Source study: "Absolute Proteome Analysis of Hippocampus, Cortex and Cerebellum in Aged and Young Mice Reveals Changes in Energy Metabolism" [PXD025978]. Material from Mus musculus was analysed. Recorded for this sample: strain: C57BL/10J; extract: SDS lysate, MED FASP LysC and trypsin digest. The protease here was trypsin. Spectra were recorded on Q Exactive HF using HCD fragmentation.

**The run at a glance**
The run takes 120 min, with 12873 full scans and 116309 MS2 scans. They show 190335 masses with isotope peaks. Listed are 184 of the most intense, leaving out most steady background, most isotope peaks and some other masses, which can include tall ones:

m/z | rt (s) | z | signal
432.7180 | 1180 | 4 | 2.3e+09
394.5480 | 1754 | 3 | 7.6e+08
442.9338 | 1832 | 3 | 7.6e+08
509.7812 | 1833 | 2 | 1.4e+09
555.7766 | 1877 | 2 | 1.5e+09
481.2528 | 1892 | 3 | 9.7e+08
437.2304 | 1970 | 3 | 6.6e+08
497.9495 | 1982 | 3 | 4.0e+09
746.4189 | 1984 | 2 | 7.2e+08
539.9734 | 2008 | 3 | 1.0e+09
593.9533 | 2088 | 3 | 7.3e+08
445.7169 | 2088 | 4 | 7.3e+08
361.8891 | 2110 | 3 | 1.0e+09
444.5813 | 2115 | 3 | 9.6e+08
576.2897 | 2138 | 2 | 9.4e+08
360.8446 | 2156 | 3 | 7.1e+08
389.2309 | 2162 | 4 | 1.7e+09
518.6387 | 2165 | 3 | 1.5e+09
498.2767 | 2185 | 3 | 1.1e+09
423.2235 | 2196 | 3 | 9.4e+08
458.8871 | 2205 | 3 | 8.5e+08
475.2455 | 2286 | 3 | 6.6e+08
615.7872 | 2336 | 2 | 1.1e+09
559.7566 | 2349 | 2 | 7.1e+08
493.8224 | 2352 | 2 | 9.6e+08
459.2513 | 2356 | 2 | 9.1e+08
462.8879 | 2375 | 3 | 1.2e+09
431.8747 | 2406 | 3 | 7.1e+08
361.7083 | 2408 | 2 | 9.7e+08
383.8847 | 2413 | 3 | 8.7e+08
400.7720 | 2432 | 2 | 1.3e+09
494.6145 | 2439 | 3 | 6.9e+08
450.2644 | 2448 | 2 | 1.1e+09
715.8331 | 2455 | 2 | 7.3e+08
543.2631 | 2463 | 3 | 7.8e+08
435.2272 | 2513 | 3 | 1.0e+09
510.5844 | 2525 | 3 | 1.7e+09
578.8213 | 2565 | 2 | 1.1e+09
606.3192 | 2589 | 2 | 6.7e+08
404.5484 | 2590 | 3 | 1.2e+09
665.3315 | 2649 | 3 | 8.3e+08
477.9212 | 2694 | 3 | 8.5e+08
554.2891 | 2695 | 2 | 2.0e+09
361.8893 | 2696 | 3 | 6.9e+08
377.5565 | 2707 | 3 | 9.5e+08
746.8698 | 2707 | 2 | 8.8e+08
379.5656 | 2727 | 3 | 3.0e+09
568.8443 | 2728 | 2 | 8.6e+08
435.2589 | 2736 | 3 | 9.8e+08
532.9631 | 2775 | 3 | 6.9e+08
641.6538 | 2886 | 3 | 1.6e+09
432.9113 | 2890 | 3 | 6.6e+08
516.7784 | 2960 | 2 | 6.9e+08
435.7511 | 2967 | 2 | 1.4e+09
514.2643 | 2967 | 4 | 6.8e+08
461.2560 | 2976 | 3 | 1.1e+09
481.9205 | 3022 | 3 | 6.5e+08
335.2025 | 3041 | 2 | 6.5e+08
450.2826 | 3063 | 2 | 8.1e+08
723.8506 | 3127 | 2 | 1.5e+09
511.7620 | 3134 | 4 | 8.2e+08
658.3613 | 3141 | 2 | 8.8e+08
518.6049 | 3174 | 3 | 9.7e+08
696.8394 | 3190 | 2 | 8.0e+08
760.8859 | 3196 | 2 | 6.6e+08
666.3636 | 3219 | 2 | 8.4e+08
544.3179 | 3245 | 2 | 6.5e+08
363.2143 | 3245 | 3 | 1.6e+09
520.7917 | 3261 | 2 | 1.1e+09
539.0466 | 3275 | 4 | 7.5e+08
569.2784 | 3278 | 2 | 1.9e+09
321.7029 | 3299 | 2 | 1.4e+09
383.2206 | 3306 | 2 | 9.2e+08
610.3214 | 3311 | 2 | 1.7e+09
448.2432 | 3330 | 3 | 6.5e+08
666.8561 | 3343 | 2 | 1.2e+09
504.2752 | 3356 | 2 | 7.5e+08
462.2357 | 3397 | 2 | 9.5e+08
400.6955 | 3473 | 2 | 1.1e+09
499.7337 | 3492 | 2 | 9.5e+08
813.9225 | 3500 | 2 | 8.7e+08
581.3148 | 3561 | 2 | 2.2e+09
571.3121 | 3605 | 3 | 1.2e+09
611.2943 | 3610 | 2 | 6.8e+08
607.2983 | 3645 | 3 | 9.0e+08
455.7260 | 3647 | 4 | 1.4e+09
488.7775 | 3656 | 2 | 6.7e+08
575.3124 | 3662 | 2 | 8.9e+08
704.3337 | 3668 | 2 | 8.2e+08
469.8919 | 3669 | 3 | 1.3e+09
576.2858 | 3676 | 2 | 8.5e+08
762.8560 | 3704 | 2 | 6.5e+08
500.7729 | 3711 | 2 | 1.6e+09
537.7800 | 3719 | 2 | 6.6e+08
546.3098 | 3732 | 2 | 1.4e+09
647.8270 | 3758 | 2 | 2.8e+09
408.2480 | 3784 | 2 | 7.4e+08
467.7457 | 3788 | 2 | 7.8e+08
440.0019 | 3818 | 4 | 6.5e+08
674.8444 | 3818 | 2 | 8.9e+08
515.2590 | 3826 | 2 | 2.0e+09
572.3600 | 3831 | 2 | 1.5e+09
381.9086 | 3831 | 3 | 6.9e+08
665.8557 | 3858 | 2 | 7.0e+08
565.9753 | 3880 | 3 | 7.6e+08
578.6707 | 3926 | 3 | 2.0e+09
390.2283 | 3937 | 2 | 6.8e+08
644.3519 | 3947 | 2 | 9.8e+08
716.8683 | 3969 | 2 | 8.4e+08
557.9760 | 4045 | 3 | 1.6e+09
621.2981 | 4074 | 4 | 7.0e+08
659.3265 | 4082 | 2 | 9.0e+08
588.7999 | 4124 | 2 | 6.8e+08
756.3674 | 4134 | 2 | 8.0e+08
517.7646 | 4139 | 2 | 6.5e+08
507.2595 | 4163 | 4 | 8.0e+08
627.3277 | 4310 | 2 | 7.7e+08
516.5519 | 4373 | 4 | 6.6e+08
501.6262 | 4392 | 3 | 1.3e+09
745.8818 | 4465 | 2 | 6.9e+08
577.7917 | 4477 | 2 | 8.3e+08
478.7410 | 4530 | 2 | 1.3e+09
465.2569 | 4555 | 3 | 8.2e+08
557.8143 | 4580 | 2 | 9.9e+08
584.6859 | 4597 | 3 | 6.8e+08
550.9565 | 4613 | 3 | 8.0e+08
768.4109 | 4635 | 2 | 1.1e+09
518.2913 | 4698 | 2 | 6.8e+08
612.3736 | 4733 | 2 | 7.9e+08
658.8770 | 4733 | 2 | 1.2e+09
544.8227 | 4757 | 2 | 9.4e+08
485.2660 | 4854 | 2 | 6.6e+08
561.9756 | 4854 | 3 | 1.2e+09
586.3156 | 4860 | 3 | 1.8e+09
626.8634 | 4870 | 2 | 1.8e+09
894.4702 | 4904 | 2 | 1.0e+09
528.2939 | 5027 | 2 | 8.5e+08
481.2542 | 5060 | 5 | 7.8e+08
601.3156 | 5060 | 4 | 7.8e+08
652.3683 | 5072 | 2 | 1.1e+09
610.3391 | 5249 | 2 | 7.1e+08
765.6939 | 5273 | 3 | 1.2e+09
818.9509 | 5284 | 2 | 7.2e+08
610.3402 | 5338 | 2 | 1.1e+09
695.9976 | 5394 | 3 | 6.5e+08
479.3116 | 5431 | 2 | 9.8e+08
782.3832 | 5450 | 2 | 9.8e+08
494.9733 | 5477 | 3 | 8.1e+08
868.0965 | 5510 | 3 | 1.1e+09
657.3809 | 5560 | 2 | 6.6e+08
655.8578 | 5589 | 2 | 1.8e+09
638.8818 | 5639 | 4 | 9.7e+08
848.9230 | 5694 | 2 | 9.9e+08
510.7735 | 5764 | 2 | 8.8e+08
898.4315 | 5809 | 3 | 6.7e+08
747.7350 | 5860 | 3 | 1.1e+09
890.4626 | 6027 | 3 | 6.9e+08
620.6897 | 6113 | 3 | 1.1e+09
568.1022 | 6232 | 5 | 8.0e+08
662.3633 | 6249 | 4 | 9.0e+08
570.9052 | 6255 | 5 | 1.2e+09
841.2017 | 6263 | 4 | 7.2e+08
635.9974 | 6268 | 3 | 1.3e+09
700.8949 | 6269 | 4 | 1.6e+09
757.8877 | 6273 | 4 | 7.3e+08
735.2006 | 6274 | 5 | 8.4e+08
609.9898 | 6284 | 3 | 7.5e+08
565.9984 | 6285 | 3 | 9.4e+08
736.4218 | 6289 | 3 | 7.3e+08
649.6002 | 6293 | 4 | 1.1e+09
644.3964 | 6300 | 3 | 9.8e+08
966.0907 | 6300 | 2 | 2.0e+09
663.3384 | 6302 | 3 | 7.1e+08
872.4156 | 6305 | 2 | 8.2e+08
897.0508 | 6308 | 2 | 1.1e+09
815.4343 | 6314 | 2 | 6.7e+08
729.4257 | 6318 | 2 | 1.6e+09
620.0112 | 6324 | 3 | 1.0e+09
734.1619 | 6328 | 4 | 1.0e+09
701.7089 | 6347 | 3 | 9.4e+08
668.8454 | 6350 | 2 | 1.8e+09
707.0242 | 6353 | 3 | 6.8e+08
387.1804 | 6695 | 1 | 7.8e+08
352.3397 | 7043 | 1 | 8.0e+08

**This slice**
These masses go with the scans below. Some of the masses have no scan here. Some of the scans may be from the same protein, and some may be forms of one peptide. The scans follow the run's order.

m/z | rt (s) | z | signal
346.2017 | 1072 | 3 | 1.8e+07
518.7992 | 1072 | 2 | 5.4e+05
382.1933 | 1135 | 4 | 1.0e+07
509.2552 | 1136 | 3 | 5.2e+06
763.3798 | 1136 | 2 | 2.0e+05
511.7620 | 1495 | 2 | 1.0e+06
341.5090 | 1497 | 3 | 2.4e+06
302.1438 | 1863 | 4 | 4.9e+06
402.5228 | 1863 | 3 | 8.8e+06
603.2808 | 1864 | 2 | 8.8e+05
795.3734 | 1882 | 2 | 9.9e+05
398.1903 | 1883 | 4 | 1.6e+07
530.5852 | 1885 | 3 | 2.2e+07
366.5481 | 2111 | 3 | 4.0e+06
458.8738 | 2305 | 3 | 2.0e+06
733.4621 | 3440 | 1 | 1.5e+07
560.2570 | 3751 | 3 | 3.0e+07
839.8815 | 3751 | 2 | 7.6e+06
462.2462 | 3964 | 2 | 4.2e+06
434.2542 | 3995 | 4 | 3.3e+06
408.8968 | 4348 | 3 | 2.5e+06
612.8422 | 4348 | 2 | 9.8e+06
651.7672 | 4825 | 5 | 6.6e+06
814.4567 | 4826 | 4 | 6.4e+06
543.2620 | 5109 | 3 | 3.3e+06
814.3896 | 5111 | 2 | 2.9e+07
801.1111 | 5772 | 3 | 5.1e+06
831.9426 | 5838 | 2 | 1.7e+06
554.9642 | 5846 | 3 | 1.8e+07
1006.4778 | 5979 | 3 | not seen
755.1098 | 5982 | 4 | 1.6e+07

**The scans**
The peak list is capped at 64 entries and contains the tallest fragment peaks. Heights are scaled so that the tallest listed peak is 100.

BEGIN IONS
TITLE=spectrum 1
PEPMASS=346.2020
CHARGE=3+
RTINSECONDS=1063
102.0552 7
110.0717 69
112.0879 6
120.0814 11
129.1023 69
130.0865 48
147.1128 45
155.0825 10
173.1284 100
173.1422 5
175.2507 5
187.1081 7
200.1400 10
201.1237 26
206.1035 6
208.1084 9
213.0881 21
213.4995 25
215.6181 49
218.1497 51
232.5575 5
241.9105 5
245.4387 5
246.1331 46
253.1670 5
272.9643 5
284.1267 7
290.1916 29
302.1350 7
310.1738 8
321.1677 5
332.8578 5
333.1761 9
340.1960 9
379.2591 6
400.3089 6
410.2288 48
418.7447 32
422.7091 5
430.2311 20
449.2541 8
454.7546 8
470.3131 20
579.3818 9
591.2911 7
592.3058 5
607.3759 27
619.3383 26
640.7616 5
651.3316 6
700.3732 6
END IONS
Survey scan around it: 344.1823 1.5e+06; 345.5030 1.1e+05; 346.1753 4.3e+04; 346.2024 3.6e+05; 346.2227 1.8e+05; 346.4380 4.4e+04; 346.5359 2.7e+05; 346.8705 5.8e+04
Peak annotations:
y1	147.1128
y2	218.1497
y3	333.1761
y4	430.2311
y4²⁺	215.6181
y7²⁺	418.7447
b2	201.1237
b4	470.3131
b5	607.3759
b7²⁺	410.2288
y1-H2O	129.1023
y1-NH3	130.0865
y2-H2O	200.1400
a2	173.1284
parent-H2O³⁺	340.1960
int. PD	213.0881
int. PDA	284.1267
imm. H	110.0717
imm. R-NH3	112.0879
Candidates:
- SLLRHPDAK (near certain, 99%)
Protein: 2-oxoglutarate dehydrogenase-like, mitochondrial (Ogdhl, B2RXT3)

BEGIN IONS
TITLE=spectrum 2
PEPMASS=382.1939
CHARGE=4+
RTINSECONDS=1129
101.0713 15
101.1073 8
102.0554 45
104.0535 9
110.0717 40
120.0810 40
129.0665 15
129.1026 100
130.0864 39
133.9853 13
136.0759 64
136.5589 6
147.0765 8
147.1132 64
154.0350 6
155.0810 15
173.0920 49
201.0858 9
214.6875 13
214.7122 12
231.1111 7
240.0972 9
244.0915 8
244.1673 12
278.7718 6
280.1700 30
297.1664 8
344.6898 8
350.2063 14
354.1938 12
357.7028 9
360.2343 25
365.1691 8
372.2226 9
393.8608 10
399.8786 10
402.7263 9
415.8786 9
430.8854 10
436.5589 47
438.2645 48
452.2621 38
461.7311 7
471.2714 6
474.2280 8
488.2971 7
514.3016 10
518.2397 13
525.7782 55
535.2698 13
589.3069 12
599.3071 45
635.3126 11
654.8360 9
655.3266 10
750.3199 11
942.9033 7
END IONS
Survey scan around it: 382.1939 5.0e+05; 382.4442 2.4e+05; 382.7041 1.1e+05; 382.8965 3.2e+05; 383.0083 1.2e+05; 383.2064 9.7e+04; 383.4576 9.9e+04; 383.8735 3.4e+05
Peak annotations:
y1	147.1132
y3	360.2343
y4	488.2971
y5²⁺	280.1700
y9²⁺	525.7782
y10²⁺	599.3071
y10³⁺	399.8786
b2	201.0858
y1-H2O	129.1026
y1-NH3	130.0864
y4-NH3	471.2714
y11-NH3²⁺	654.8360
a2	173.0920
int. GDA	244.0915
imm. Q	101.0713
imm. K	101.1073
imm. E	102.0554
imm. F	120.0810
imm. Y	136.0759
Candidates:
- AEQFYRGDAQGRK (near certain, 99%)
Protein: 2-oxoglutarate dehydrogenase-like, mitochondrial (Ogdhl, B2RXT3)

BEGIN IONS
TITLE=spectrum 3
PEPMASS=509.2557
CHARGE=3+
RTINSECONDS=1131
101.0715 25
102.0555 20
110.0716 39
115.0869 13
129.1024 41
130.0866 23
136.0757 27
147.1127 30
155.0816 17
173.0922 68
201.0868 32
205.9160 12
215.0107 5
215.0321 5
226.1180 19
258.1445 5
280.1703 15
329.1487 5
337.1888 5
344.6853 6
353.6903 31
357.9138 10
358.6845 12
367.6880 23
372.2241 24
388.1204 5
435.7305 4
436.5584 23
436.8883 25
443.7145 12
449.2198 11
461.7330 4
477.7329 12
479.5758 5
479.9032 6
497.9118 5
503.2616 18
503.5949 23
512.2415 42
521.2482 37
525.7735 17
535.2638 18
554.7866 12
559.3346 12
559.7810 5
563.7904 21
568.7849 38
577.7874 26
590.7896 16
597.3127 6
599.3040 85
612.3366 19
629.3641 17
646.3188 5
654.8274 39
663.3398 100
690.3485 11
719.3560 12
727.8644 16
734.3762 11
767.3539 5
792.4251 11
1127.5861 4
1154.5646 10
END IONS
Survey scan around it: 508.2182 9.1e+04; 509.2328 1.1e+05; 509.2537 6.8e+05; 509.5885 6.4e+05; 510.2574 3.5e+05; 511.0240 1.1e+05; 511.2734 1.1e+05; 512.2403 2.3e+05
The same neutral mass as scan 2, at another charge and at about the same time. Recurring here: that scan's b2, y1, y5²⁺, y9²⁺ and y10²⁺.
Peak annotations:
y1	147.1127
y5	559.3346
y5²⁺	280.1703
y9²⁺	525.7735
y10²⁺	599.3040
y11²⁺	663.3398
y12²⁺	727.8644
b2	201.0868
b3	329.1487
y1-H2O	129.1024
y1-NH3	130.0866
y8-NH3²⁺	435.7305
y10-NH3²⁺	590.7896
y11-NH3²⁺	654.8274
y12-NH3²⁺	719.3560
a2	173.0922
parent-H2O³⁺	503.2616
imm. Q	101.0715
imm. E	102.0555
imm. Y	136.0757
parent-H2O³⁺ 13C	503.5949
Candidates:
- AEQFYRGDAQGRK (near certain, 99%)
Protein: 2-oxoglutarate dehydrogenase-like, mitochondrial (Ogdhl, B2RXT3)

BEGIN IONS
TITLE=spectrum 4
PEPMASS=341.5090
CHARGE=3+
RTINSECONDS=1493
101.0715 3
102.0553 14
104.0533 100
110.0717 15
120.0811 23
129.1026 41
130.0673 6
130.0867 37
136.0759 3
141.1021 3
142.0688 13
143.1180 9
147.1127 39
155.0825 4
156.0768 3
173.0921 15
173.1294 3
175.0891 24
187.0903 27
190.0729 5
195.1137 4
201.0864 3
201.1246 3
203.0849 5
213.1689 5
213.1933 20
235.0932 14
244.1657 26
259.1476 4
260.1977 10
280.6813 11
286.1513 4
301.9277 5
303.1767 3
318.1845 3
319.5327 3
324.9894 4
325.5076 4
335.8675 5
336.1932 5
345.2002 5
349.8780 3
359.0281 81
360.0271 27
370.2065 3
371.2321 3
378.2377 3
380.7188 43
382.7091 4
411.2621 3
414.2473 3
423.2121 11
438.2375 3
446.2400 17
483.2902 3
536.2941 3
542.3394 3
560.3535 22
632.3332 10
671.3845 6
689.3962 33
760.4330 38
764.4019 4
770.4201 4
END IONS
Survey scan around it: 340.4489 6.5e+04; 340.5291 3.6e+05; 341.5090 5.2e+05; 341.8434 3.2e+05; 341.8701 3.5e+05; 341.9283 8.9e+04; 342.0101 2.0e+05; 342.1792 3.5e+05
Peak annotations:
y1	147.1127
y5	560.3535
y5²⁺	280.6813
y6	689.3962
y6²⁺	345.2002
y7	760.4330
y7²⁺	380.7188
y8²⁺	446.2400
y1-H2O	129.1026
y1-NH3	130.0867
y5-H2O	542.3394
y6-H2O	671.3845
y6-H2O²⁺	336.1932
a2	235.0932
int. AE-CO	173.0921
int. MA-CO	175.0891
int. AE	201.0864
int. MA	203.0849
int. IRGS	414.2473
imm. E	102.0553
imm. M	104.0533
Candidates:
- MMAEIRGSK (near certain, 99%)
Protein: Src homology 2 domain containing F (Shf, A2AQ89)

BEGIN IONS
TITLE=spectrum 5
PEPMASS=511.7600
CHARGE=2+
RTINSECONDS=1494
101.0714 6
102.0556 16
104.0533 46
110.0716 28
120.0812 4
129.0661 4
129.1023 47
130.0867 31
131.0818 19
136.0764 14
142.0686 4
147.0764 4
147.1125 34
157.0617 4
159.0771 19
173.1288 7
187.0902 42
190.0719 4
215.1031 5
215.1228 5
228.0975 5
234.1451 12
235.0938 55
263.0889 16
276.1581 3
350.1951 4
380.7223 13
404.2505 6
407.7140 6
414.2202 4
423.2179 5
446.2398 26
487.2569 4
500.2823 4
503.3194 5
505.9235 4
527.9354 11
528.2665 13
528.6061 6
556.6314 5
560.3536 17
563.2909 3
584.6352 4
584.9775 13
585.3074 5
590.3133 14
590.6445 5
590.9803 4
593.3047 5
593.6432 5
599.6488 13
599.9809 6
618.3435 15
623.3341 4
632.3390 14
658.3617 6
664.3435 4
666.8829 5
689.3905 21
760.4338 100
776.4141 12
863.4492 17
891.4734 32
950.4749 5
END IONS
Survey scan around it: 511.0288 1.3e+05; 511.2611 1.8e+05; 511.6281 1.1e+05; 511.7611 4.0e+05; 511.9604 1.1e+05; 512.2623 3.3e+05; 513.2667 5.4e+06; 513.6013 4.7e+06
Same neutral mass as scan 4, at another charge and at about the same time. Shared peaks include scan 4's y1, y5, y6, y7, y7²⁺ and y8²⁺.
Peak annotations:
y1	147.1125
y2	234.1451
y5	560.3536
y6	689.3905
y7	760.4338
y7²⁺	380.7223
y8	891.4734
y8²⁺	446.2398
b2	263.0889
y1-H2O	129.1023
y1-NH3	130.0867
a2	235.0938
imm. E	102.0556
imm. M	104.0533
Candidates:
- MMAEIRGSK (near certain, 99%)
Protein: Src homology 2 domain containing F (Shf, A2AQ89)

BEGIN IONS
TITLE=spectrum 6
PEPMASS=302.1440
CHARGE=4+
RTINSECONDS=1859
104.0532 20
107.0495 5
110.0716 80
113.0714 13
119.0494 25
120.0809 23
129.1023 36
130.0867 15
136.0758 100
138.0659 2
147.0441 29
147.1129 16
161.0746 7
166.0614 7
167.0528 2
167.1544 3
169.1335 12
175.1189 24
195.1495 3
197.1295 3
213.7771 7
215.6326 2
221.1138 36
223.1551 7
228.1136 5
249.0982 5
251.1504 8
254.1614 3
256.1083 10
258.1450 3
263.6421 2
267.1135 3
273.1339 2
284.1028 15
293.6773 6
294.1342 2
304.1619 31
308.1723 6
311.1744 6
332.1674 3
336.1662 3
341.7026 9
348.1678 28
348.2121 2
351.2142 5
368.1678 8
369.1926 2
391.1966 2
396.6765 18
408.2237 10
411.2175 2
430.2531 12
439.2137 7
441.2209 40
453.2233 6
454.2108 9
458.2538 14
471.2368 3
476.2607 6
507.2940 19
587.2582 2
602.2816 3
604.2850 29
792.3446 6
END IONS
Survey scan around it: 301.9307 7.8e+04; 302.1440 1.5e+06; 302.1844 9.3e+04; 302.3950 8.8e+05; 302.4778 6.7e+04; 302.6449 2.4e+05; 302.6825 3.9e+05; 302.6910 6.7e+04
Peak annotations:
y1	175.1189
y2	304.1619
y3	441.2209
y3²⁺	221.1138
y4	604.2850
y5²⁺	368.1678
y6	792.3446
y6²⁺	396.6765
y7²⁺	453.2233
y8³⁺	348.1678
b4	471.2368
b5	602.2816
y4-NH3	587.2582
y4-NH3²⁺	294.1342
a2	273.1339
int. HL-CO	223.1551
int. HL	251.1504
int. HLG	308.1723
int. HLGM	439.2137
imm. M	104.0532
imm. H	110.0716
imm. Y	136.0758
Candidates:
- YHLGMYHER (near certain, 99%)
Protein: 2-oxoglutarate dehydrogenase-like, mitochondrial (Ogdhl, B2RXT3)

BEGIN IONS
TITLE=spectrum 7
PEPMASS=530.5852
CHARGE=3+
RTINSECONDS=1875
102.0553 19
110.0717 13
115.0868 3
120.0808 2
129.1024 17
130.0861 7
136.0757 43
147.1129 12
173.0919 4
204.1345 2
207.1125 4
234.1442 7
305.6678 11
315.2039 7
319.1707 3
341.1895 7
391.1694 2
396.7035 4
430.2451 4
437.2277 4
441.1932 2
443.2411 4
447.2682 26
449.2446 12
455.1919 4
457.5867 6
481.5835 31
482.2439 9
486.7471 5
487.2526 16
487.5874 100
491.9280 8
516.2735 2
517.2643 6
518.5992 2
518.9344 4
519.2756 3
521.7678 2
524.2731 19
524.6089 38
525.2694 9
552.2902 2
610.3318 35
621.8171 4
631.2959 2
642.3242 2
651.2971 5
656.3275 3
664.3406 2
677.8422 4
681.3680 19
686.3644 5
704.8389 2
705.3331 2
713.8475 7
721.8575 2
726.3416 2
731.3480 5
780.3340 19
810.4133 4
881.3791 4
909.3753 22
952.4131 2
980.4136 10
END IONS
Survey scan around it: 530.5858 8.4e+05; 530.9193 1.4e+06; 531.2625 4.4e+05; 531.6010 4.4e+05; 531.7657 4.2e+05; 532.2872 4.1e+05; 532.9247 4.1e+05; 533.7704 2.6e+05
Peak annotations:
y1	147.1129
y2	234.1442
y4	447.2682
y5	610.3318
y5²⁺	305.6678
y6	681.3680
y6²⁺	341.1895
y7	810.4133
y11²⁺	656.3275
y12²⁺	713.8475
b5	651.2971
b6	780.3340
b7	909.3753
b7²⁺	455.1919
b8	980.4136
y1-H2O	129.1024
y1-NH3	130.0861
y4-NH3	430.2451
y6-NH3	664.3406
y7-H2O²⁺	396.7035
y12-H2O²⁺	704.8389
y12-NH3²⁺	705.3331
a7	881.3791
a8	952.4131
imm. E	102.0553
imm. Y	136.0757
Candidates:
- YDRICEEAYGRSK (near certain, 99%)
Protein: 2-oxoglutarate dehydrogenase-like, mitochondrial (Ogdhl, B2RXT3)

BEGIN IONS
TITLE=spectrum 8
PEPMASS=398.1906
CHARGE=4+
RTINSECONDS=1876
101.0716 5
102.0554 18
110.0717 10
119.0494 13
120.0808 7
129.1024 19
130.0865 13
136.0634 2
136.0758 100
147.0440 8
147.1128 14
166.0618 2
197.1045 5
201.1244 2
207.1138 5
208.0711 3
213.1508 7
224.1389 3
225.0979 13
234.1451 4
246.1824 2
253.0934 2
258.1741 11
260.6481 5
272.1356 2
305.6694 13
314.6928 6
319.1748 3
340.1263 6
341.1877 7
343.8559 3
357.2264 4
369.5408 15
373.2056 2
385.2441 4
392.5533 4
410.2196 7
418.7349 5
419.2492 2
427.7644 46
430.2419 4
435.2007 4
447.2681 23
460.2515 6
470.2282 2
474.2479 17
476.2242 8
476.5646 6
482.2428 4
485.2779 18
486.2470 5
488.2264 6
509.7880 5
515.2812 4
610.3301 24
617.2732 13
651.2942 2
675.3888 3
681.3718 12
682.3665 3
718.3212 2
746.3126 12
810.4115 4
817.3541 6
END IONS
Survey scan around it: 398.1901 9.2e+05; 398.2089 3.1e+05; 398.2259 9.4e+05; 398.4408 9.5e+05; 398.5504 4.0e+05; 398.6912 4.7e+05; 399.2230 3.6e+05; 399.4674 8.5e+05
The same neutral mass as scan 7, at another charge and at about the same time. Recurring here: that scan's y1, y2, y4, y5, y5²⁺, y6, y6²⁺ and y7.
Peak annotations:
y1	147.1128
y2	234.1451
y4	447.2681
y4²⁺	224.1389
y5	610.3301
y5²⁺	305.6694
y6	681.3718
y6²⁺	341.1877
y7	810.4115
y8²⁺	470.2282
y12³⁺	476.2242
b3	435.2007
b5	651.2942
y1-H2O	129.1024
y1-NH3	130.0865
y4-NH3	430.2419
int. DRIC	488.2264
imm. E	102.0554
imm. Y	136.0758
Candidates:
- YDRICEEAYGRSK (near certain, 99%)
Protein: 2-oxoglutarate dehydrogenase-like, mitochondrial (Ogdhl, B2RXT3)

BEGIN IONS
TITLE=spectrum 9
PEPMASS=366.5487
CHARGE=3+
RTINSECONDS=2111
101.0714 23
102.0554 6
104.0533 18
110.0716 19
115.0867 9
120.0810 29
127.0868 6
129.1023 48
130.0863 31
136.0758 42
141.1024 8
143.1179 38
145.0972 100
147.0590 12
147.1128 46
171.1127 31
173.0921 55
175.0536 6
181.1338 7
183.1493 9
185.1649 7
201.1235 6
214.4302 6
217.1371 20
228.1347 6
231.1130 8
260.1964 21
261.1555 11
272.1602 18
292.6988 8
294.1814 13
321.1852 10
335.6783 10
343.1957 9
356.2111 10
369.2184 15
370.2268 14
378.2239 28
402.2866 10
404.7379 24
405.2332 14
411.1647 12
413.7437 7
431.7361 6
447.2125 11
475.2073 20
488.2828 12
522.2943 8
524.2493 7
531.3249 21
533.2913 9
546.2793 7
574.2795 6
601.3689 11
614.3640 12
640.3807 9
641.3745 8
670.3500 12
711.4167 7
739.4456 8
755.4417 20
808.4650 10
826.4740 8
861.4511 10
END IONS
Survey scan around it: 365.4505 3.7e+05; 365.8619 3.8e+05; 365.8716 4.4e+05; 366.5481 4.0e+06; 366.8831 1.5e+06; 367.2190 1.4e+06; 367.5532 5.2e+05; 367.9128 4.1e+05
Peak annotations: nothing assigned
Candidates: unassigned

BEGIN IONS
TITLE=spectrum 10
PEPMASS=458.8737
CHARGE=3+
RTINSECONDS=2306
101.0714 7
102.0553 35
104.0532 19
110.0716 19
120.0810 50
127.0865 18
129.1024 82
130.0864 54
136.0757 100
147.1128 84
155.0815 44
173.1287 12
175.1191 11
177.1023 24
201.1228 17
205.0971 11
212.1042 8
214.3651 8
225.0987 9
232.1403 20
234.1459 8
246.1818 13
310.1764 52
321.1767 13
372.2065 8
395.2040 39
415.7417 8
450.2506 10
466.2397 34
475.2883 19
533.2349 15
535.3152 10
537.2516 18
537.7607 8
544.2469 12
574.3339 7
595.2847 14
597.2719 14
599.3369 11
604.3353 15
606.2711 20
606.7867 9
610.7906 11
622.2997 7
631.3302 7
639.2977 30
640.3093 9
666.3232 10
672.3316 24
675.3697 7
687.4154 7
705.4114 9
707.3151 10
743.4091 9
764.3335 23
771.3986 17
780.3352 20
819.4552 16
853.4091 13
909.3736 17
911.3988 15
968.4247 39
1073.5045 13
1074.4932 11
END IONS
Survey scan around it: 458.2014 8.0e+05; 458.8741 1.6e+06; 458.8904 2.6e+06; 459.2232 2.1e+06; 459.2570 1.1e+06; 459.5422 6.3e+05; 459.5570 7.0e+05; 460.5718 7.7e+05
Relative to scan 8, the neutral mass is about 215.13 Da lighter. Shifted by that mass: scan 8's y4 to 232.1403 (y2 here), y5 to 395.2040 (y3 here), y6 to 466.2397 (y4 here), y7 to 595.2847 (y5 here).
Peak annotations:
y1	175.1191
y2	232.1403
y3	395.2040
y4	466.2397
y5	595.2847
y10²⁺	606.2711
b6	780.3352
b7	909.3736
y10-H2O²⁺	597.2719
imm. E	102.0553
imm. Y	136.0757
Candidates:
- YDRICEEAYGR (very likely, 90%)
Protein: 2-oxoglutarate dehydrogenase-like, mitochondrial (Ogdhl, B2RXT3)

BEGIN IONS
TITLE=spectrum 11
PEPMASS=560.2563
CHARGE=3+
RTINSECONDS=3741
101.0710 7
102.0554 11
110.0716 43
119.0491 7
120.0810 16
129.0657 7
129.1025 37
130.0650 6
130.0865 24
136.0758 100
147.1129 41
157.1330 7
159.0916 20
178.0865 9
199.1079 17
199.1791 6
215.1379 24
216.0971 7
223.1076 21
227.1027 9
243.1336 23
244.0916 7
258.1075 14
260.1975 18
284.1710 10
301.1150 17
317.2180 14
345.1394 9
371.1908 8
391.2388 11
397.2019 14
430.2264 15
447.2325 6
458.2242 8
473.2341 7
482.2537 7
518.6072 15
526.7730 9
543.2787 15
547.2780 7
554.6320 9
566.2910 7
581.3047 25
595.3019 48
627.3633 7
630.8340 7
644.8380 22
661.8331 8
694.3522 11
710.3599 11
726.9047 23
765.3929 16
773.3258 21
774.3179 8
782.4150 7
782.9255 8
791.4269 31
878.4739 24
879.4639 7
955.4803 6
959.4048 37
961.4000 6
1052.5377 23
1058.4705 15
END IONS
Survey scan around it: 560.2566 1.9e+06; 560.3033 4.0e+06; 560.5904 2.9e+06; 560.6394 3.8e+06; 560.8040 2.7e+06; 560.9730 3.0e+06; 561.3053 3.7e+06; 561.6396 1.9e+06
Peak annotations:
y1	147.1129
y2	284.1710
y6	773.3258
y7	959.4048
y8	1058.4705
y1-H2O	129.1025
y1-NH3	130.0865
a2	223.1076
int. SGA	216.0971
int. GAE	258.1075
int. SGAE	345.1394
int. GAEL	371.1908
imm. Q	101.0710
imm. E	102.0554
imm. H	110.0716
imm. Y	136.0758
imm. W	159.0916
Candidates:
- YSGAELVWCQEEHK (very likely, 90%)
Protein: 2-oxoglutarate dehydrogenase-like, mitochondrial (Ogdhl, B2RXT3)

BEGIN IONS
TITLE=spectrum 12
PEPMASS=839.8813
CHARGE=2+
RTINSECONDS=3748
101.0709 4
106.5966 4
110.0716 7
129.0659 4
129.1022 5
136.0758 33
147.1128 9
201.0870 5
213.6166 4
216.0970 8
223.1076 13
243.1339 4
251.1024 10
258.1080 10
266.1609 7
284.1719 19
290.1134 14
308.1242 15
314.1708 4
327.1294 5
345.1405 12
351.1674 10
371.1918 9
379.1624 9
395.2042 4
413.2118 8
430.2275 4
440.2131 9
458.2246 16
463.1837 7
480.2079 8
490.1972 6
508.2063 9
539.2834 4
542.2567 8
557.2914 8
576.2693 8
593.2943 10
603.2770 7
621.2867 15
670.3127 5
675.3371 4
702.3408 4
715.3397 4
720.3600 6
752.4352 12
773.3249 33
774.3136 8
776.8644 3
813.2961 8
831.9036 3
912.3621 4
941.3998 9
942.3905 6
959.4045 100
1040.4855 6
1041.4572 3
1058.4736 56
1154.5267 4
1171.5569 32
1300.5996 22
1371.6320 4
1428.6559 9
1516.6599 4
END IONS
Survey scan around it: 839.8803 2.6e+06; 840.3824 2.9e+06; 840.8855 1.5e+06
The same neutral mass as scan 11, at another charge and at about the same time. Recurring here: that scan's y1, y2, y6, y7 and y8.
Peak annotations:
y1	147.1128
y2	284.1719
y3	413.2118
y4	542.2567
y5	670.3127
y6	773.3249
y7	959.4045
y7²⁺	480.2079
y8	1058.4736
y9	1171.5569
y10	1300.5996
y11	1371.6320
y12	1428.6559
b2	251.1024
b3	308.1242
b4	379.1624
b5	508.2063
b6	621.2867
b7	720.3600
y1-H2O	129.1022
y2-H2O	266.1609
y3-H2O	395.2042
y7-H2O	941.3998
y9-NH3	1154.5267
b3-H2O	290.1134
b5-H2O	490.1972
b6-H2O	603.2770
b7-H2O	702.3408
a2	223.1076
a4	351.1674
a6	593.2943
int. GA	129.0659
int. AE	201.0870
int. SGA	216.0970
int. EL	243.1339
int. QE	258.1080
int. AEL	314.1708
int. SGAE	345.1405
int. GAEL	371.1918
imm. Q	101.0709
imm. H	110.0716
imm. Y	136.0758
Candidates:
- YSGAELVWCQEEHK (near certain, 99%)
Protein: 2-oxoglutarate dehydrogenase-like, mitochondrial (Ogdhl, B2RXT3)

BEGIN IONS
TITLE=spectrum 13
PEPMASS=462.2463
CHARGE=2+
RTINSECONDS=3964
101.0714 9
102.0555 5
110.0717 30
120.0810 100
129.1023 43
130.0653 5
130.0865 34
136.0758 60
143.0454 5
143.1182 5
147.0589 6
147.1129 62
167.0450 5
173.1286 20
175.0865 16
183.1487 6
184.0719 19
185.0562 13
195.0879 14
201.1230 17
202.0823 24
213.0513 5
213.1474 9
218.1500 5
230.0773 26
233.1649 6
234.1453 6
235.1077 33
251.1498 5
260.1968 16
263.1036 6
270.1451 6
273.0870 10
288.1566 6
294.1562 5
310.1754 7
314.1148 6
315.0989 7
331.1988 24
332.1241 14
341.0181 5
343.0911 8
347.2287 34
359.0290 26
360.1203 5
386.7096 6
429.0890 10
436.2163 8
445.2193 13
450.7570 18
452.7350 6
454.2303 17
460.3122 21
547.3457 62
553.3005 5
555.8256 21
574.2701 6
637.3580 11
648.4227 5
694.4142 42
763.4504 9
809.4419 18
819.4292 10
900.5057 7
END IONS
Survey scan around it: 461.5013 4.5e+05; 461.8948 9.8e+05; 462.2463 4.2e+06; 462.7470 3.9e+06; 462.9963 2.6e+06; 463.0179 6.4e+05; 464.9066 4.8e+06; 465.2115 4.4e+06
Peak annotations:
y1	147.1129
y2	260.1968
y3	347.2287
y4	460.3122
y5	547.3457
y6	694.4142
y7	809.4419
b2	230.0773
y1-H2O	129.1023
y1-NH3	130.0865
b2-NH3	213.0513
b3-NH3	360.1203
a2	202.0823
int. SL-CO	173.1286
int. SL	201.1230
int. FS	235.1077
int. DF	263.1036
int. SLS-H2O	270.1451
int. SLS	288.1566
imm. F	120.0810
Candidates:
- NDFSLSLK (near certain, 99%)
Protein: Src homology 2 domain containing F (Shf, A2AQ89)

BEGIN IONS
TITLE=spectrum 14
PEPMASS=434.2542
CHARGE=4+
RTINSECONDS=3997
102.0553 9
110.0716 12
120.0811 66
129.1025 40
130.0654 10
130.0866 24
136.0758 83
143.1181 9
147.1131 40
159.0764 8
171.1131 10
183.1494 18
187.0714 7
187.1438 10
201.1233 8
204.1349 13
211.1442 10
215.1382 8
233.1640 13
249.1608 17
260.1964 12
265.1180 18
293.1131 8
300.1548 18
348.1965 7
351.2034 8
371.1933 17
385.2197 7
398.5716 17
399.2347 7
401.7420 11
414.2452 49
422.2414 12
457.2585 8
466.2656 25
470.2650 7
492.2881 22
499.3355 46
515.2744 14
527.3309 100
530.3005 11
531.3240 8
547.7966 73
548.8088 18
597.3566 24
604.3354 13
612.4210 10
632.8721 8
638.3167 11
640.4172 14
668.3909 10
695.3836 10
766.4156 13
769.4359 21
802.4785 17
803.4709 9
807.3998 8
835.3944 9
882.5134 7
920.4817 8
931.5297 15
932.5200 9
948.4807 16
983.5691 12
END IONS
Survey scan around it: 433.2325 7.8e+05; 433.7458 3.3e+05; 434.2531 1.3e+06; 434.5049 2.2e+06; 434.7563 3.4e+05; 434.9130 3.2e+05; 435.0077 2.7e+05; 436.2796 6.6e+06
Peak annotations:
y1	147.1131
y4	531.3240
y5	668.3909
y6	769.4359
y6²⁺	385.2197
y7	882.5134
y8	983.5691
y8²⁺	492.2881
y10²⁺	597.3566
y10³⁺	398.5716
y11²⁺	632.8721
b2	187.0714
b3	300.1548
b4	371.1933
b5	470.2650
y1-H2O	129.1025
y1-NH3	130.0866
y3-H2O	414.2452
a2	159.0764
imm. E	102.0553
imm. H	110.0716
Candidates:
- ADLAVAPLTITHVREK (near certain, 99%)
Protein: Glutamate receptor ionotropic, kainate 3 (Grik3, B1AS29)
Probably co-isolated: RISGLIYEETRGVLK, 4+, precursor 434.25. Ions: y2 260.1964, b5 527.3309, b6 640.4172, y7 802.4785, b8 932.5200

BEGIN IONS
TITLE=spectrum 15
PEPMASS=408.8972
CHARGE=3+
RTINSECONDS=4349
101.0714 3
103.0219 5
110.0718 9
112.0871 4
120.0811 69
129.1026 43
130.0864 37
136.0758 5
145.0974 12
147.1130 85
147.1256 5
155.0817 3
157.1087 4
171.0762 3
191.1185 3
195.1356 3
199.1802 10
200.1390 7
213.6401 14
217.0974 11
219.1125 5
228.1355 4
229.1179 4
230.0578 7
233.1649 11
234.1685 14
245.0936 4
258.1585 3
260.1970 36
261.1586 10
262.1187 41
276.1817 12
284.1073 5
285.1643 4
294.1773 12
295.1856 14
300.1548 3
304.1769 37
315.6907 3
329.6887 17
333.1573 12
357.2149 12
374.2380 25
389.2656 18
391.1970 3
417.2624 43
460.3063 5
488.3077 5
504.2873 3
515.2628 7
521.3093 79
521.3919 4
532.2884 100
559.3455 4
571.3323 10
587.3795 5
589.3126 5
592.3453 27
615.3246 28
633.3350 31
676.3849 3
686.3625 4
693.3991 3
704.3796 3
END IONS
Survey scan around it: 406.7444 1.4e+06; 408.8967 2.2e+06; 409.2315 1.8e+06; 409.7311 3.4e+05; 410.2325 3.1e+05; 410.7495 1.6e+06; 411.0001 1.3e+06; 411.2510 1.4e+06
Peak annotations:
y1	147.1130
y2	260.1970
y3	374.2380
y4	521.3093
y4²⁺	261.1586
y5	592.3453
y6	693.3991
b2	304.1769
b3	417.2624
b4	532.2884
b5	633.3350
b6	704.3796
y1-H2O	129.1026
y1-NH3	130.0864
y3-NH3	357.2149
y4-NH3	504.2873
b4-NH3	515.2628
b5-H2O	615.3246
b6-H2O	686.3625
a2	276.1817
a3	389.2656
int. AF-CO	191.1185
int. NL-CO	200.1390
int. AF	219.1125
int. NL	228.1355
int. LD	229.1179
int. FN	262.1187
int. AFN	333.1573
imm. R-NH3	112.0871
imm. F	120.0811
Candidates:
- RFLDTAFNLK (near certain, 99%)
Protein: 2-oxoglutarate dehydrogenase-like, mitochondrial (Ogdhl, B2RXT3)

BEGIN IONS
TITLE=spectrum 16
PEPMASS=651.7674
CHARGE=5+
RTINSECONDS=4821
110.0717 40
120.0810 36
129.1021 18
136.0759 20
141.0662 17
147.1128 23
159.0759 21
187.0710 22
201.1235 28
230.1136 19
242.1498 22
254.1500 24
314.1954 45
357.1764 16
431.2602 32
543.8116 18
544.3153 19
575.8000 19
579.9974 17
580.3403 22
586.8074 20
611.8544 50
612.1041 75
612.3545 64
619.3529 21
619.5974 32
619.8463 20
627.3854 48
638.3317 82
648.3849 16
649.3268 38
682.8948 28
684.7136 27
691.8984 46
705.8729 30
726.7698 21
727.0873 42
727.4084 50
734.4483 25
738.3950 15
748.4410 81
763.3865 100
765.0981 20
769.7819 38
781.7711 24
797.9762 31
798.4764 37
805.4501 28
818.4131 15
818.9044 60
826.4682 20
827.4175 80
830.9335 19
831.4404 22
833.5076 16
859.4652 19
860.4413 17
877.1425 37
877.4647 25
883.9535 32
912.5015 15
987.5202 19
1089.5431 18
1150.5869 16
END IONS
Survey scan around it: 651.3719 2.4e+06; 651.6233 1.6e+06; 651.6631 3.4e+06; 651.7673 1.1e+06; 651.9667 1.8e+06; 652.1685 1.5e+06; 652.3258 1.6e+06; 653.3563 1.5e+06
Peak annotations:
y1	147.1128
y4	431.2602
y6	627.3854
y6²⁺	314.1954
y14²⁺	738.3950
y16²⁺	830.9335
b11²⁺	648.3849
b12²⁺	691.8984
b13²⁺	748.4410
b14²⁺	797.9762
b21³⁺	781.7711
b22³⁺	805.4501
y1-H2O	129.1021
b12-H2O²⁺	682.8948
imm. H	110.0717
b14²⁺ 13C	798.4764
y16²⁺ 13C	831.4404
Candidates:
- INRVTNRNITLSLVANPSHLEAVDPVVQGK (very likely, 90%)
Protein: 2-oxoglutarate dehydrogenase-like, mitochondrial (Ogdhl, B2RXT3)

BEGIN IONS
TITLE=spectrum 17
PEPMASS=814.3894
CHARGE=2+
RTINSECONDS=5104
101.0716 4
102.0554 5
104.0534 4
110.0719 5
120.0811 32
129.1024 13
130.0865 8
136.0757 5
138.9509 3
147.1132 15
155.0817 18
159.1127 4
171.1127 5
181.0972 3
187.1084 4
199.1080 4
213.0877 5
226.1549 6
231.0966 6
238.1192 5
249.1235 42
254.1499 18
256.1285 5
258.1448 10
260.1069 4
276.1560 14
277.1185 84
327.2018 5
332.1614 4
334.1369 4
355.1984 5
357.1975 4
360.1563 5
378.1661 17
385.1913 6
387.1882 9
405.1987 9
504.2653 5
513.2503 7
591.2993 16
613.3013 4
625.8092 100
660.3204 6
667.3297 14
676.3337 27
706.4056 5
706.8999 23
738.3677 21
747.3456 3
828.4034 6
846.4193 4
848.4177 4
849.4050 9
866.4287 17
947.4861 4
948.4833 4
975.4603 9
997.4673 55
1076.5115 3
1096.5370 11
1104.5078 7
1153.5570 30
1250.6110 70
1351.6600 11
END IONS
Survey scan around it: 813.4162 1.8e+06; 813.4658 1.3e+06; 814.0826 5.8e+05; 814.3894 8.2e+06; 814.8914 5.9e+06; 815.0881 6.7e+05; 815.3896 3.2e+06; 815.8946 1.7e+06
Peak annotations:
y1	147.1132
y2	276.1560
y3	405.1987
y4	504.2653
y5	591.2993
y6	738.3677
y7	866.4287
y8	997.4673
y9	1096.5370
y10	1153.5570
y11	1250.6110
y11²⁺	625.8092
y12	1351.6600
y12²⁺	676.3337
b2	277.1185
b3	378.1661
y1-H2O	129.1024
y1-NH3	130.0865
y2-H2O	258.1448
y3-H2O	387.1882
y7-H2O	848.4177
y7-NH3	849.4050
y12-H2O²⁺	667.3297
b3-H2O	360.1563
b6-H2O	613.3013
a2	249.1235
int. PG	155.0817
int. SV-CO	159.1127
int. TP-CO	171.1127
int. TP-H2O	181.0972
int. SV	187.1084
int. TP	199.1080
int. ET-H2O	213.0877
int. ET	231.0966
int. TPG-H2O	238.1192
int. PGV	254.1499
int. TPG	256.1285
int. MQ	260.1069
int. TPGV	355.1984
int. PGVM	385.1913
int. PGVMQ	513.2503
int. PGVMQF	660.3204
imm. Q	101.0716
imm. E	102.0554
imm. M	104.0534
imm. F	120.0811
Candidates:
- FETPGVMQFSVEEK (near certain, 99%)
Protein: 2-oxoglutarate dehydrogenase-like, mitochondrial (Ogdhl, B2RXT3)

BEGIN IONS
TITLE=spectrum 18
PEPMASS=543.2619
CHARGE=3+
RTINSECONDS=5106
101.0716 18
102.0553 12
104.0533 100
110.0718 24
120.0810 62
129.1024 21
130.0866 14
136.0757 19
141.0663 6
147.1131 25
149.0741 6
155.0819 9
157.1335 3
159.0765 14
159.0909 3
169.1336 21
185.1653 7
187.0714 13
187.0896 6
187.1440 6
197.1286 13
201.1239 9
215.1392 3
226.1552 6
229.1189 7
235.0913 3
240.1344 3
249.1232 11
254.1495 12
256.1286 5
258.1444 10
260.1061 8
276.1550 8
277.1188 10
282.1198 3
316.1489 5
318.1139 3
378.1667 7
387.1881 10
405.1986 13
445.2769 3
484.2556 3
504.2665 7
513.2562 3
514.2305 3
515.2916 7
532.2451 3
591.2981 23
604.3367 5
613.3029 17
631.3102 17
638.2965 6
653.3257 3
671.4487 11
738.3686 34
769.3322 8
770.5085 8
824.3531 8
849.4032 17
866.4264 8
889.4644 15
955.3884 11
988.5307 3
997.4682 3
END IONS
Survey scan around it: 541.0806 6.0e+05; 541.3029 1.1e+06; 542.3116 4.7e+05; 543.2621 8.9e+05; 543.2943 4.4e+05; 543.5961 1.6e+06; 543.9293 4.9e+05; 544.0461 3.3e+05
Same neutral mass as scan 17, at another charge and at about the same time. Shared peaks include that scan's y1, y2, y3, y4, y5, y6, y7 and y8.
Peak annotations:
y1	147.1131
y2	276.1550
y3	405.1986
y4	504.2665
y5	591.2981
y6	738.3686
y7	866.4264
y8	997.4682
b2	277.1188
b3	378.1667
b5	532.2451
b6	631.3102
y1-H2O	129.1024
y1-NH3	130.0866
y2-H2O	258.1444
y3-H2O	387.1881
y7-NH3	849.4032
b5-H2O	514.2305
b6-H2O	613.3029
a2	249.1232
int. PG	155.0819
int. VE-CO	201.1239
int. VE	229.1189
int. PGV	254.1495
int. TPG	256.1286
int. MQ	260.1061
int. SVE	316.1489
imm. Q	101.0716
imm. E	102.0553
imm. M	104.0533
imm. F	120.0810
Candidates:
- FETPGVMQFSVEEK (near certain, 99%)
Protein: 2-oxoglutarate dehydrogenase-like, mitochondrial (Ogdhl, B2RXT3)

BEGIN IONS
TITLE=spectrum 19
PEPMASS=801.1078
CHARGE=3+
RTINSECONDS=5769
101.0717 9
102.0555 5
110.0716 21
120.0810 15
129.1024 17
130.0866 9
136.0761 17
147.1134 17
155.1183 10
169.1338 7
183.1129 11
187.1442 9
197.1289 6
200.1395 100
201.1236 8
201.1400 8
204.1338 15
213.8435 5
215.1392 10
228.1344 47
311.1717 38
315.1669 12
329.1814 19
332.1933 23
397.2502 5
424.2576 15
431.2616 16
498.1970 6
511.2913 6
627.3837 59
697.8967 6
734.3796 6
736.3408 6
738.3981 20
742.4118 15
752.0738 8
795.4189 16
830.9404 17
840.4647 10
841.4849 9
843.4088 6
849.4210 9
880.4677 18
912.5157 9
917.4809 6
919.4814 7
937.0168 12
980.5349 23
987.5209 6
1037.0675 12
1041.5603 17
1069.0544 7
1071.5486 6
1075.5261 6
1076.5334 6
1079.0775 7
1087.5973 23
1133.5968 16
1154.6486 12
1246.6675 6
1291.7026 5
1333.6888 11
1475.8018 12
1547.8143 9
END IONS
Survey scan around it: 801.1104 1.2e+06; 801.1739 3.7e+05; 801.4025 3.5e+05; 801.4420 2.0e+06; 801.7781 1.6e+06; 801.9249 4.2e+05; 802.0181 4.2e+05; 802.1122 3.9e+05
Against scan 16, this peptide measures about 853.50 Da lighter. The peaks in common include that scan's y1, y4, y6, y14²⁺ and y16²⁺.
Peak annotations:
y1	147.1134
y2	204.1338
y3	332.1933
y4	431.2616
y6	627.3837
y7	742.4118
y8	841.4849
y9	912.5157
y10	1041.5603
y11	1154.6486
y12	1291.7026
y14	1475.8018
y14²⁺	738.3981
y15²⁺	795.4189
y16²⁺	830.9404
y17²⁺	880.4677
y18²⁺	937.0168
y19²⁺	980.5349
y20²⁺	1037.0675
y21²⁺	1087.5973
b2	228.1344
b3	329.1814
y1-H2O	129.1024
y1-NH3	130.0866
y3-NH3	315.1669
y21-NH3²⁺	1079.0775
b3-H2O	311.1717
b4-H2O	424.2576
b5-H2O	511.2913
a2	200.1395
int. PV-CO	169.1338
int. LS-H2O	183.1129
int. IT-CO	187.1442
int. PV	197.1289
int. LS	201.1236
int. IT	215.1392
imm. Q	101.0717
imm. E	102.0555
imm. H	110.0716
Candidates:
- NITLSLVANPSHLEAVDPVVQGK (near certain, 99%)
Protein: 2-oxoglutarate dehydrogenase-like, mitochondrial (Ogdhl, B2RXT3)

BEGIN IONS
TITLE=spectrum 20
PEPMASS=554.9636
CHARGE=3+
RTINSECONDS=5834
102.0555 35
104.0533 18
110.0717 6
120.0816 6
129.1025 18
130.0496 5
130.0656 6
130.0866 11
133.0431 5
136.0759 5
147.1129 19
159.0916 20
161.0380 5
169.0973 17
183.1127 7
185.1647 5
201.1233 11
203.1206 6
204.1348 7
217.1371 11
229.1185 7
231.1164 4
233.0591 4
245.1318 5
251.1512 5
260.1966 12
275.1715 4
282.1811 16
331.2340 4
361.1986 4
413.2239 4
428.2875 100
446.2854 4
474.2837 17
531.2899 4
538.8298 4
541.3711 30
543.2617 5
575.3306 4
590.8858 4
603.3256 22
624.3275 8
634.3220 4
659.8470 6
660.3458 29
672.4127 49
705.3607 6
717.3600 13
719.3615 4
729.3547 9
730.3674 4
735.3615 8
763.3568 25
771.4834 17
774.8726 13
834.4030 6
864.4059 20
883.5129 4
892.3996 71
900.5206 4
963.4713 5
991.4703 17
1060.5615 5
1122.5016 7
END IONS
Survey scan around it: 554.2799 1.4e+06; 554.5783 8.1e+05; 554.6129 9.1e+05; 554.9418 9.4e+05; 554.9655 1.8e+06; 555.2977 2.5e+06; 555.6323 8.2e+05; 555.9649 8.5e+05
Peak annotations:
y1	147.1129
y2	260.1966
y3	331.2340
y4	428.2875
y5	541.3711
y6	672.4127
y7	771.4834
y8	900.5206
y10	1060.5615
b3	361.1986
b4	474.2837
b5	603.3256
b6	660.3458
b7	763.3568
b8	892.3996
b9	991.4703
b10	1122.5016
y1-H2O	129.1025
y1-NH3	130.0866
a4	446.2854
a5	575.3306
a7	735.3615
a8	864.4059
a9	963.4713
int. GC-CO	133.0431
int. GC	161.0380
int. PA	169.0973
int. EV-CO	201.1233
int. VM-CO	203.1206
int. MI-CO	217.1371
int. EV	229.1185
int. VM	231.1164
int. CE	233.0591
int. MI	245.1318
int. IPA	282.1811
int. MIPA	413.2239
imm. E	102.0555
imm. M	104.0533
imm. F	120.0816
Candidates:
- RFGLEGCEVMIPALK (near certain, 99%)
Protein: 2-oxoglutarate dehydrogenase-like, mitochondrial (Ogdhl, B2RXT3)

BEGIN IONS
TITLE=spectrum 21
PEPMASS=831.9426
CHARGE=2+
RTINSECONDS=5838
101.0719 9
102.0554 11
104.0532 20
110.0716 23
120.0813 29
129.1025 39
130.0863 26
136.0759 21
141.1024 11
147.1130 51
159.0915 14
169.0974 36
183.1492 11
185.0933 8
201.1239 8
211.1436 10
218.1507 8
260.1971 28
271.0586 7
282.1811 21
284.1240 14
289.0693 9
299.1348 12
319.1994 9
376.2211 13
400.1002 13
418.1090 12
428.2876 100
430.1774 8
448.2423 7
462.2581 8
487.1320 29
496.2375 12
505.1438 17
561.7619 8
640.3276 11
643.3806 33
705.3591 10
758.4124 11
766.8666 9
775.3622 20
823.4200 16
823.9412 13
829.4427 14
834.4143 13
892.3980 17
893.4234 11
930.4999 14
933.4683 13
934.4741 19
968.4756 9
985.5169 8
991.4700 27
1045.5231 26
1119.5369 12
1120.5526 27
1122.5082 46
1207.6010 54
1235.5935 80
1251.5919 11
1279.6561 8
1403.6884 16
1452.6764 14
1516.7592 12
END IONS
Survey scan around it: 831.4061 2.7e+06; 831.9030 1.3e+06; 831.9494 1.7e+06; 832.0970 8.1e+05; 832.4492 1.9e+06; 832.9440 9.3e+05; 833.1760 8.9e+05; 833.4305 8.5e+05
The same neutral mass as scan 20, at another charge and at about the same time. Recurring here: scan 20's b8, b9, b10, y1, y2 and y4.
Peak annotations:
y1	147.1130
y2	260.1971
y4	428.2876
b8	892.3980
b9	991.4700
b9²⁺	496.2375
b10	1122.5082
b10²⁺	561.7619
b11	1235.5935
b13	1403.6884
b14	1516.7592
y1-H2O	129.1025
y1-NH3	130.0863
y9-H2O	985.5169
a11	1207.6010
parent-NH3²⁺	823.4200
int. PA-CO	141.1024
int. PA	169.0974
int. IP-CO	183.1492
int. IP	211.1436
int. IPA	282.1811
imm. E	102.0554
imm. M	104.0532
imm. F	120.0813
Candidates:
- RFGLEGCEVMIPALK (very likely, 90%)
Protein: 2-oxoglutarate dehydrogenase-like, mitochondrial (Ogdhl, B2RXT3)

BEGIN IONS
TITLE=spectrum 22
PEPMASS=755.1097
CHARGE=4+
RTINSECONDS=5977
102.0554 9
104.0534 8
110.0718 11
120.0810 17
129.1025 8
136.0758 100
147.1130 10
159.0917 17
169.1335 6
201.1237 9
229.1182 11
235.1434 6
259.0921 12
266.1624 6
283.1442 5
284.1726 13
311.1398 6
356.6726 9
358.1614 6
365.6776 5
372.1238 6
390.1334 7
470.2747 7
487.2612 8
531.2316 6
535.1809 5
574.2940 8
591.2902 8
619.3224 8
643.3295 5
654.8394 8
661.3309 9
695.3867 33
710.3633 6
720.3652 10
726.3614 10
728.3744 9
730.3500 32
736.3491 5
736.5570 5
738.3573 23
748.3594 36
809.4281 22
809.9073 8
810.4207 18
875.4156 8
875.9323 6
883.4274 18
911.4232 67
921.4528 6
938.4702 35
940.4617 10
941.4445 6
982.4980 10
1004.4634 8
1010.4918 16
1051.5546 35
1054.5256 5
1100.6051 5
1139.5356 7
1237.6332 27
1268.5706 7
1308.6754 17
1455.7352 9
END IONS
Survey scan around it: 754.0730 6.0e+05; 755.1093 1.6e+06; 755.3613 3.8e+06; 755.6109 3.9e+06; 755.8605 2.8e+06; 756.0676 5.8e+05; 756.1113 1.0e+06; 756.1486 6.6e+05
Peak annotations:
y1	147.1130
y2	284.1726
y4	470.2747
y6	695.3867
y7	809.4281
y8	938.4702
y9	1051.5546
y10	1237.6332
y10²⁺	619.3224
y11	1308.6754
y11²⁺	654.8394
y12	1455.7352
y12²⁺	728.3744
y13²⁺	809.9073
y14²⁺	875.4156
y16²⁺	1004.4634
b5	487.2612
b6	574.2940
b7	661.3309
b8	748.3594
b9	911.4232
b10	1010.4918
b11	1139.5356
b12	1268.5706
y1-H2O	129.1025
y2-H2O	266.1624
y8-NH3	921.4528
b8-H2O	730.3500
b8-H2O²⁺	365.6776
a8	720.3652
a9	883.4274
a10	982.4980
int. VE-CO	201.1237
int. VE	229.1182
int. EE	259.0921
int. YF-CO	283.1442
int. YF	311.1398
int. VEE	358.1614
int. EEM-H2O	372.1238
int. EEM	390.1334
imm. E	102.0554
imm. M	104.0534
imm. H	110.0718
imm. F	120.0810
imm. Y	136.0758
imm. W	159.0917
Candidates:
- SRSGVSSSYVEEMYFAWLENPQSVHK (near certain, 99%)
Protein: 2-oxoglutarate dehydrogenase-like, mitochondrial (Ogdhl, B2RXT3)

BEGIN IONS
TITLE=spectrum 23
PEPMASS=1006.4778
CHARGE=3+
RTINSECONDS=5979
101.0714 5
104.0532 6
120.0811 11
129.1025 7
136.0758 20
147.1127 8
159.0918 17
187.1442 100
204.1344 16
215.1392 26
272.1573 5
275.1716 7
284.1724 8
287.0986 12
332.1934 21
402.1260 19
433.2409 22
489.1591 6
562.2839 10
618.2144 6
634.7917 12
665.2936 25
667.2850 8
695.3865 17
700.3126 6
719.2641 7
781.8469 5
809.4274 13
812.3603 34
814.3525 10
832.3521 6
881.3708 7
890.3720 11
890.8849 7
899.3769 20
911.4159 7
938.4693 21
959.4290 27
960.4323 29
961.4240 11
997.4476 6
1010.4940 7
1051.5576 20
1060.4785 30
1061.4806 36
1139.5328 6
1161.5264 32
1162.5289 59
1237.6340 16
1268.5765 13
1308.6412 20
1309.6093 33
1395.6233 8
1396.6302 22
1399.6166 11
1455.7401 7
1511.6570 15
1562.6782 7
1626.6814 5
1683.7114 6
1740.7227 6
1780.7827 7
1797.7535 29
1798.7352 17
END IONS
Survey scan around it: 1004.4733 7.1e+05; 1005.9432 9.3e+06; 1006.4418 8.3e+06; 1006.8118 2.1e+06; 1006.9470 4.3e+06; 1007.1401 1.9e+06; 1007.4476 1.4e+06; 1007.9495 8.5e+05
The same neutral mass as scan 22, in a different charge state and at about the same time. Shared peaks include scan 22's y1, y2, y6, y7, y8, y9, y10 and y12.
Peak annotations:
y1	147.1127
y2	284.1724
y6	695.3865
y7	809.4274
y8	938.4693
y9	1051.5576
y10	1237.6340
y12	1455.7401
b9	911.4159
b10	1010.4940
b11	1139.5328
b12	1268.5765
b12²⁺	634.7917
b13	1399.6166
b13²⁺	700.3126
b14	1562.6782
b14²⁺	781.8469
b16	1780.7827
y1-H2O	129.1025
imm. Q	101.0714
imm. M	104.0532
imm. F	120.0811
imm. Y	136.0758
imm. W	159.0918
Candidates:
- SRSGVSSSYVEEMYFAWLENPQSVHK (near certain, 99%)
Protein: 2-oxoglutarate dehydrogenase-like, mitochondrial (Ogdhl, B2RXT3)

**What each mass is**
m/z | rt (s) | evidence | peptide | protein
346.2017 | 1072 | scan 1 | SLLRHPDAK | Ogdhl
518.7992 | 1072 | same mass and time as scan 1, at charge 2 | SLLRHPDAK | Ogdhl
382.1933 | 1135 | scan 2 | AEQFYRGDAQGRK | Ogdhl
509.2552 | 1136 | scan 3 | AEQFYRGDAQGRK | Ogdhl
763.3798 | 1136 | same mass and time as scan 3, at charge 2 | AEQFYRGDAQGRK | Ogdhl
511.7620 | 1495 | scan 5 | MMAEIRGSK | Shf
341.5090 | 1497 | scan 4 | MMAEIRGSK | Shf
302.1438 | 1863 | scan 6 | YHLGMYHER | Ogdhl
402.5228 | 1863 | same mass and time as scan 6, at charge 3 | YHLGMYHER | Ogdhl
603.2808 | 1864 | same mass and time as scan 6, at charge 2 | YHLGMYHER | Ogdhl
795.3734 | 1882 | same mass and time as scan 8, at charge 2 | YDRICEEAYGRSK | Ogdhl
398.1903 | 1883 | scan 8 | YDRICEEAYGRSK | Ogdhl
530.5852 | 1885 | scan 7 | YDRICEEAYGRSK | Ogdhl
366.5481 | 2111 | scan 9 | not assigned | -
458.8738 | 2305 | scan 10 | YDRICEEAYGR | Ogdhl
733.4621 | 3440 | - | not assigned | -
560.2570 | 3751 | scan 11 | YSGAELVWCQEEHK | Ogdhl
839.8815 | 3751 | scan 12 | YSGAELVWCQEEHK | Ogdhl
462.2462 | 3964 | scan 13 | NDFSLSLK | Shf
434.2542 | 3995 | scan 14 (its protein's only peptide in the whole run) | ADLAVAPLTITHVREK | Grik3 (rests on one peptide)
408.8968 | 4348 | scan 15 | RFLDTAFNLK | Ogdhl
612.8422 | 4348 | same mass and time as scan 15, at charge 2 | RFLDTAFNLK | Ogdhl
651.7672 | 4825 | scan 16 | INRVTNRNITLSLVANPSHLEAVDPVVQGK | Ogdhl
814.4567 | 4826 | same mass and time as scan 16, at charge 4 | INRVTNRNITLSLVANPSHLEAVDPVVQGK | Ogdhl
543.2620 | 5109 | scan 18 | FETPGVMQFSVEEK | Ogdhl
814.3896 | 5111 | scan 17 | FETPGVMQFSVEEK | Ogdhl
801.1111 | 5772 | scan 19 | NITLSLVANPSHLEAVDPVVQGK | Ogdhl
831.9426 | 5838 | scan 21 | RFGLEGCEVMIPALK | Ogdhl
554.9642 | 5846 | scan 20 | RFGLEGCEVMIPALK | Ogdhl
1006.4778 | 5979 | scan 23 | SRSGVSSSYVEEMYFAWLENPQSVHK | Ogdhl
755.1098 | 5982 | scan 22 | SRSGVSSSYVEEMYFAWLENPQSVHK | Ogdhl

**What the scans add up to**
- Scans 1, 2, 3, 6, 7, 8, 10, 11, 12, 15, 16, 17, 18, 19, 20, 21, 22 and 23: 12 peptides of 2-oxoglutarate dehydrogenase-like, mitochondrial (Ogdhl, B2RXT3). These scans cover residues 43-68, 225-238, 264-278, 336-374, 377-389, 549-561, 847-855, 934-947 and 994-1003 of its 1010 residues.
- Scans 4, 5 and 13: 2 peptides of Src homology 2 domain containing F (Shf, A2AQ89). These scans cover residues 44-52 and 252-259 of its 320 residues.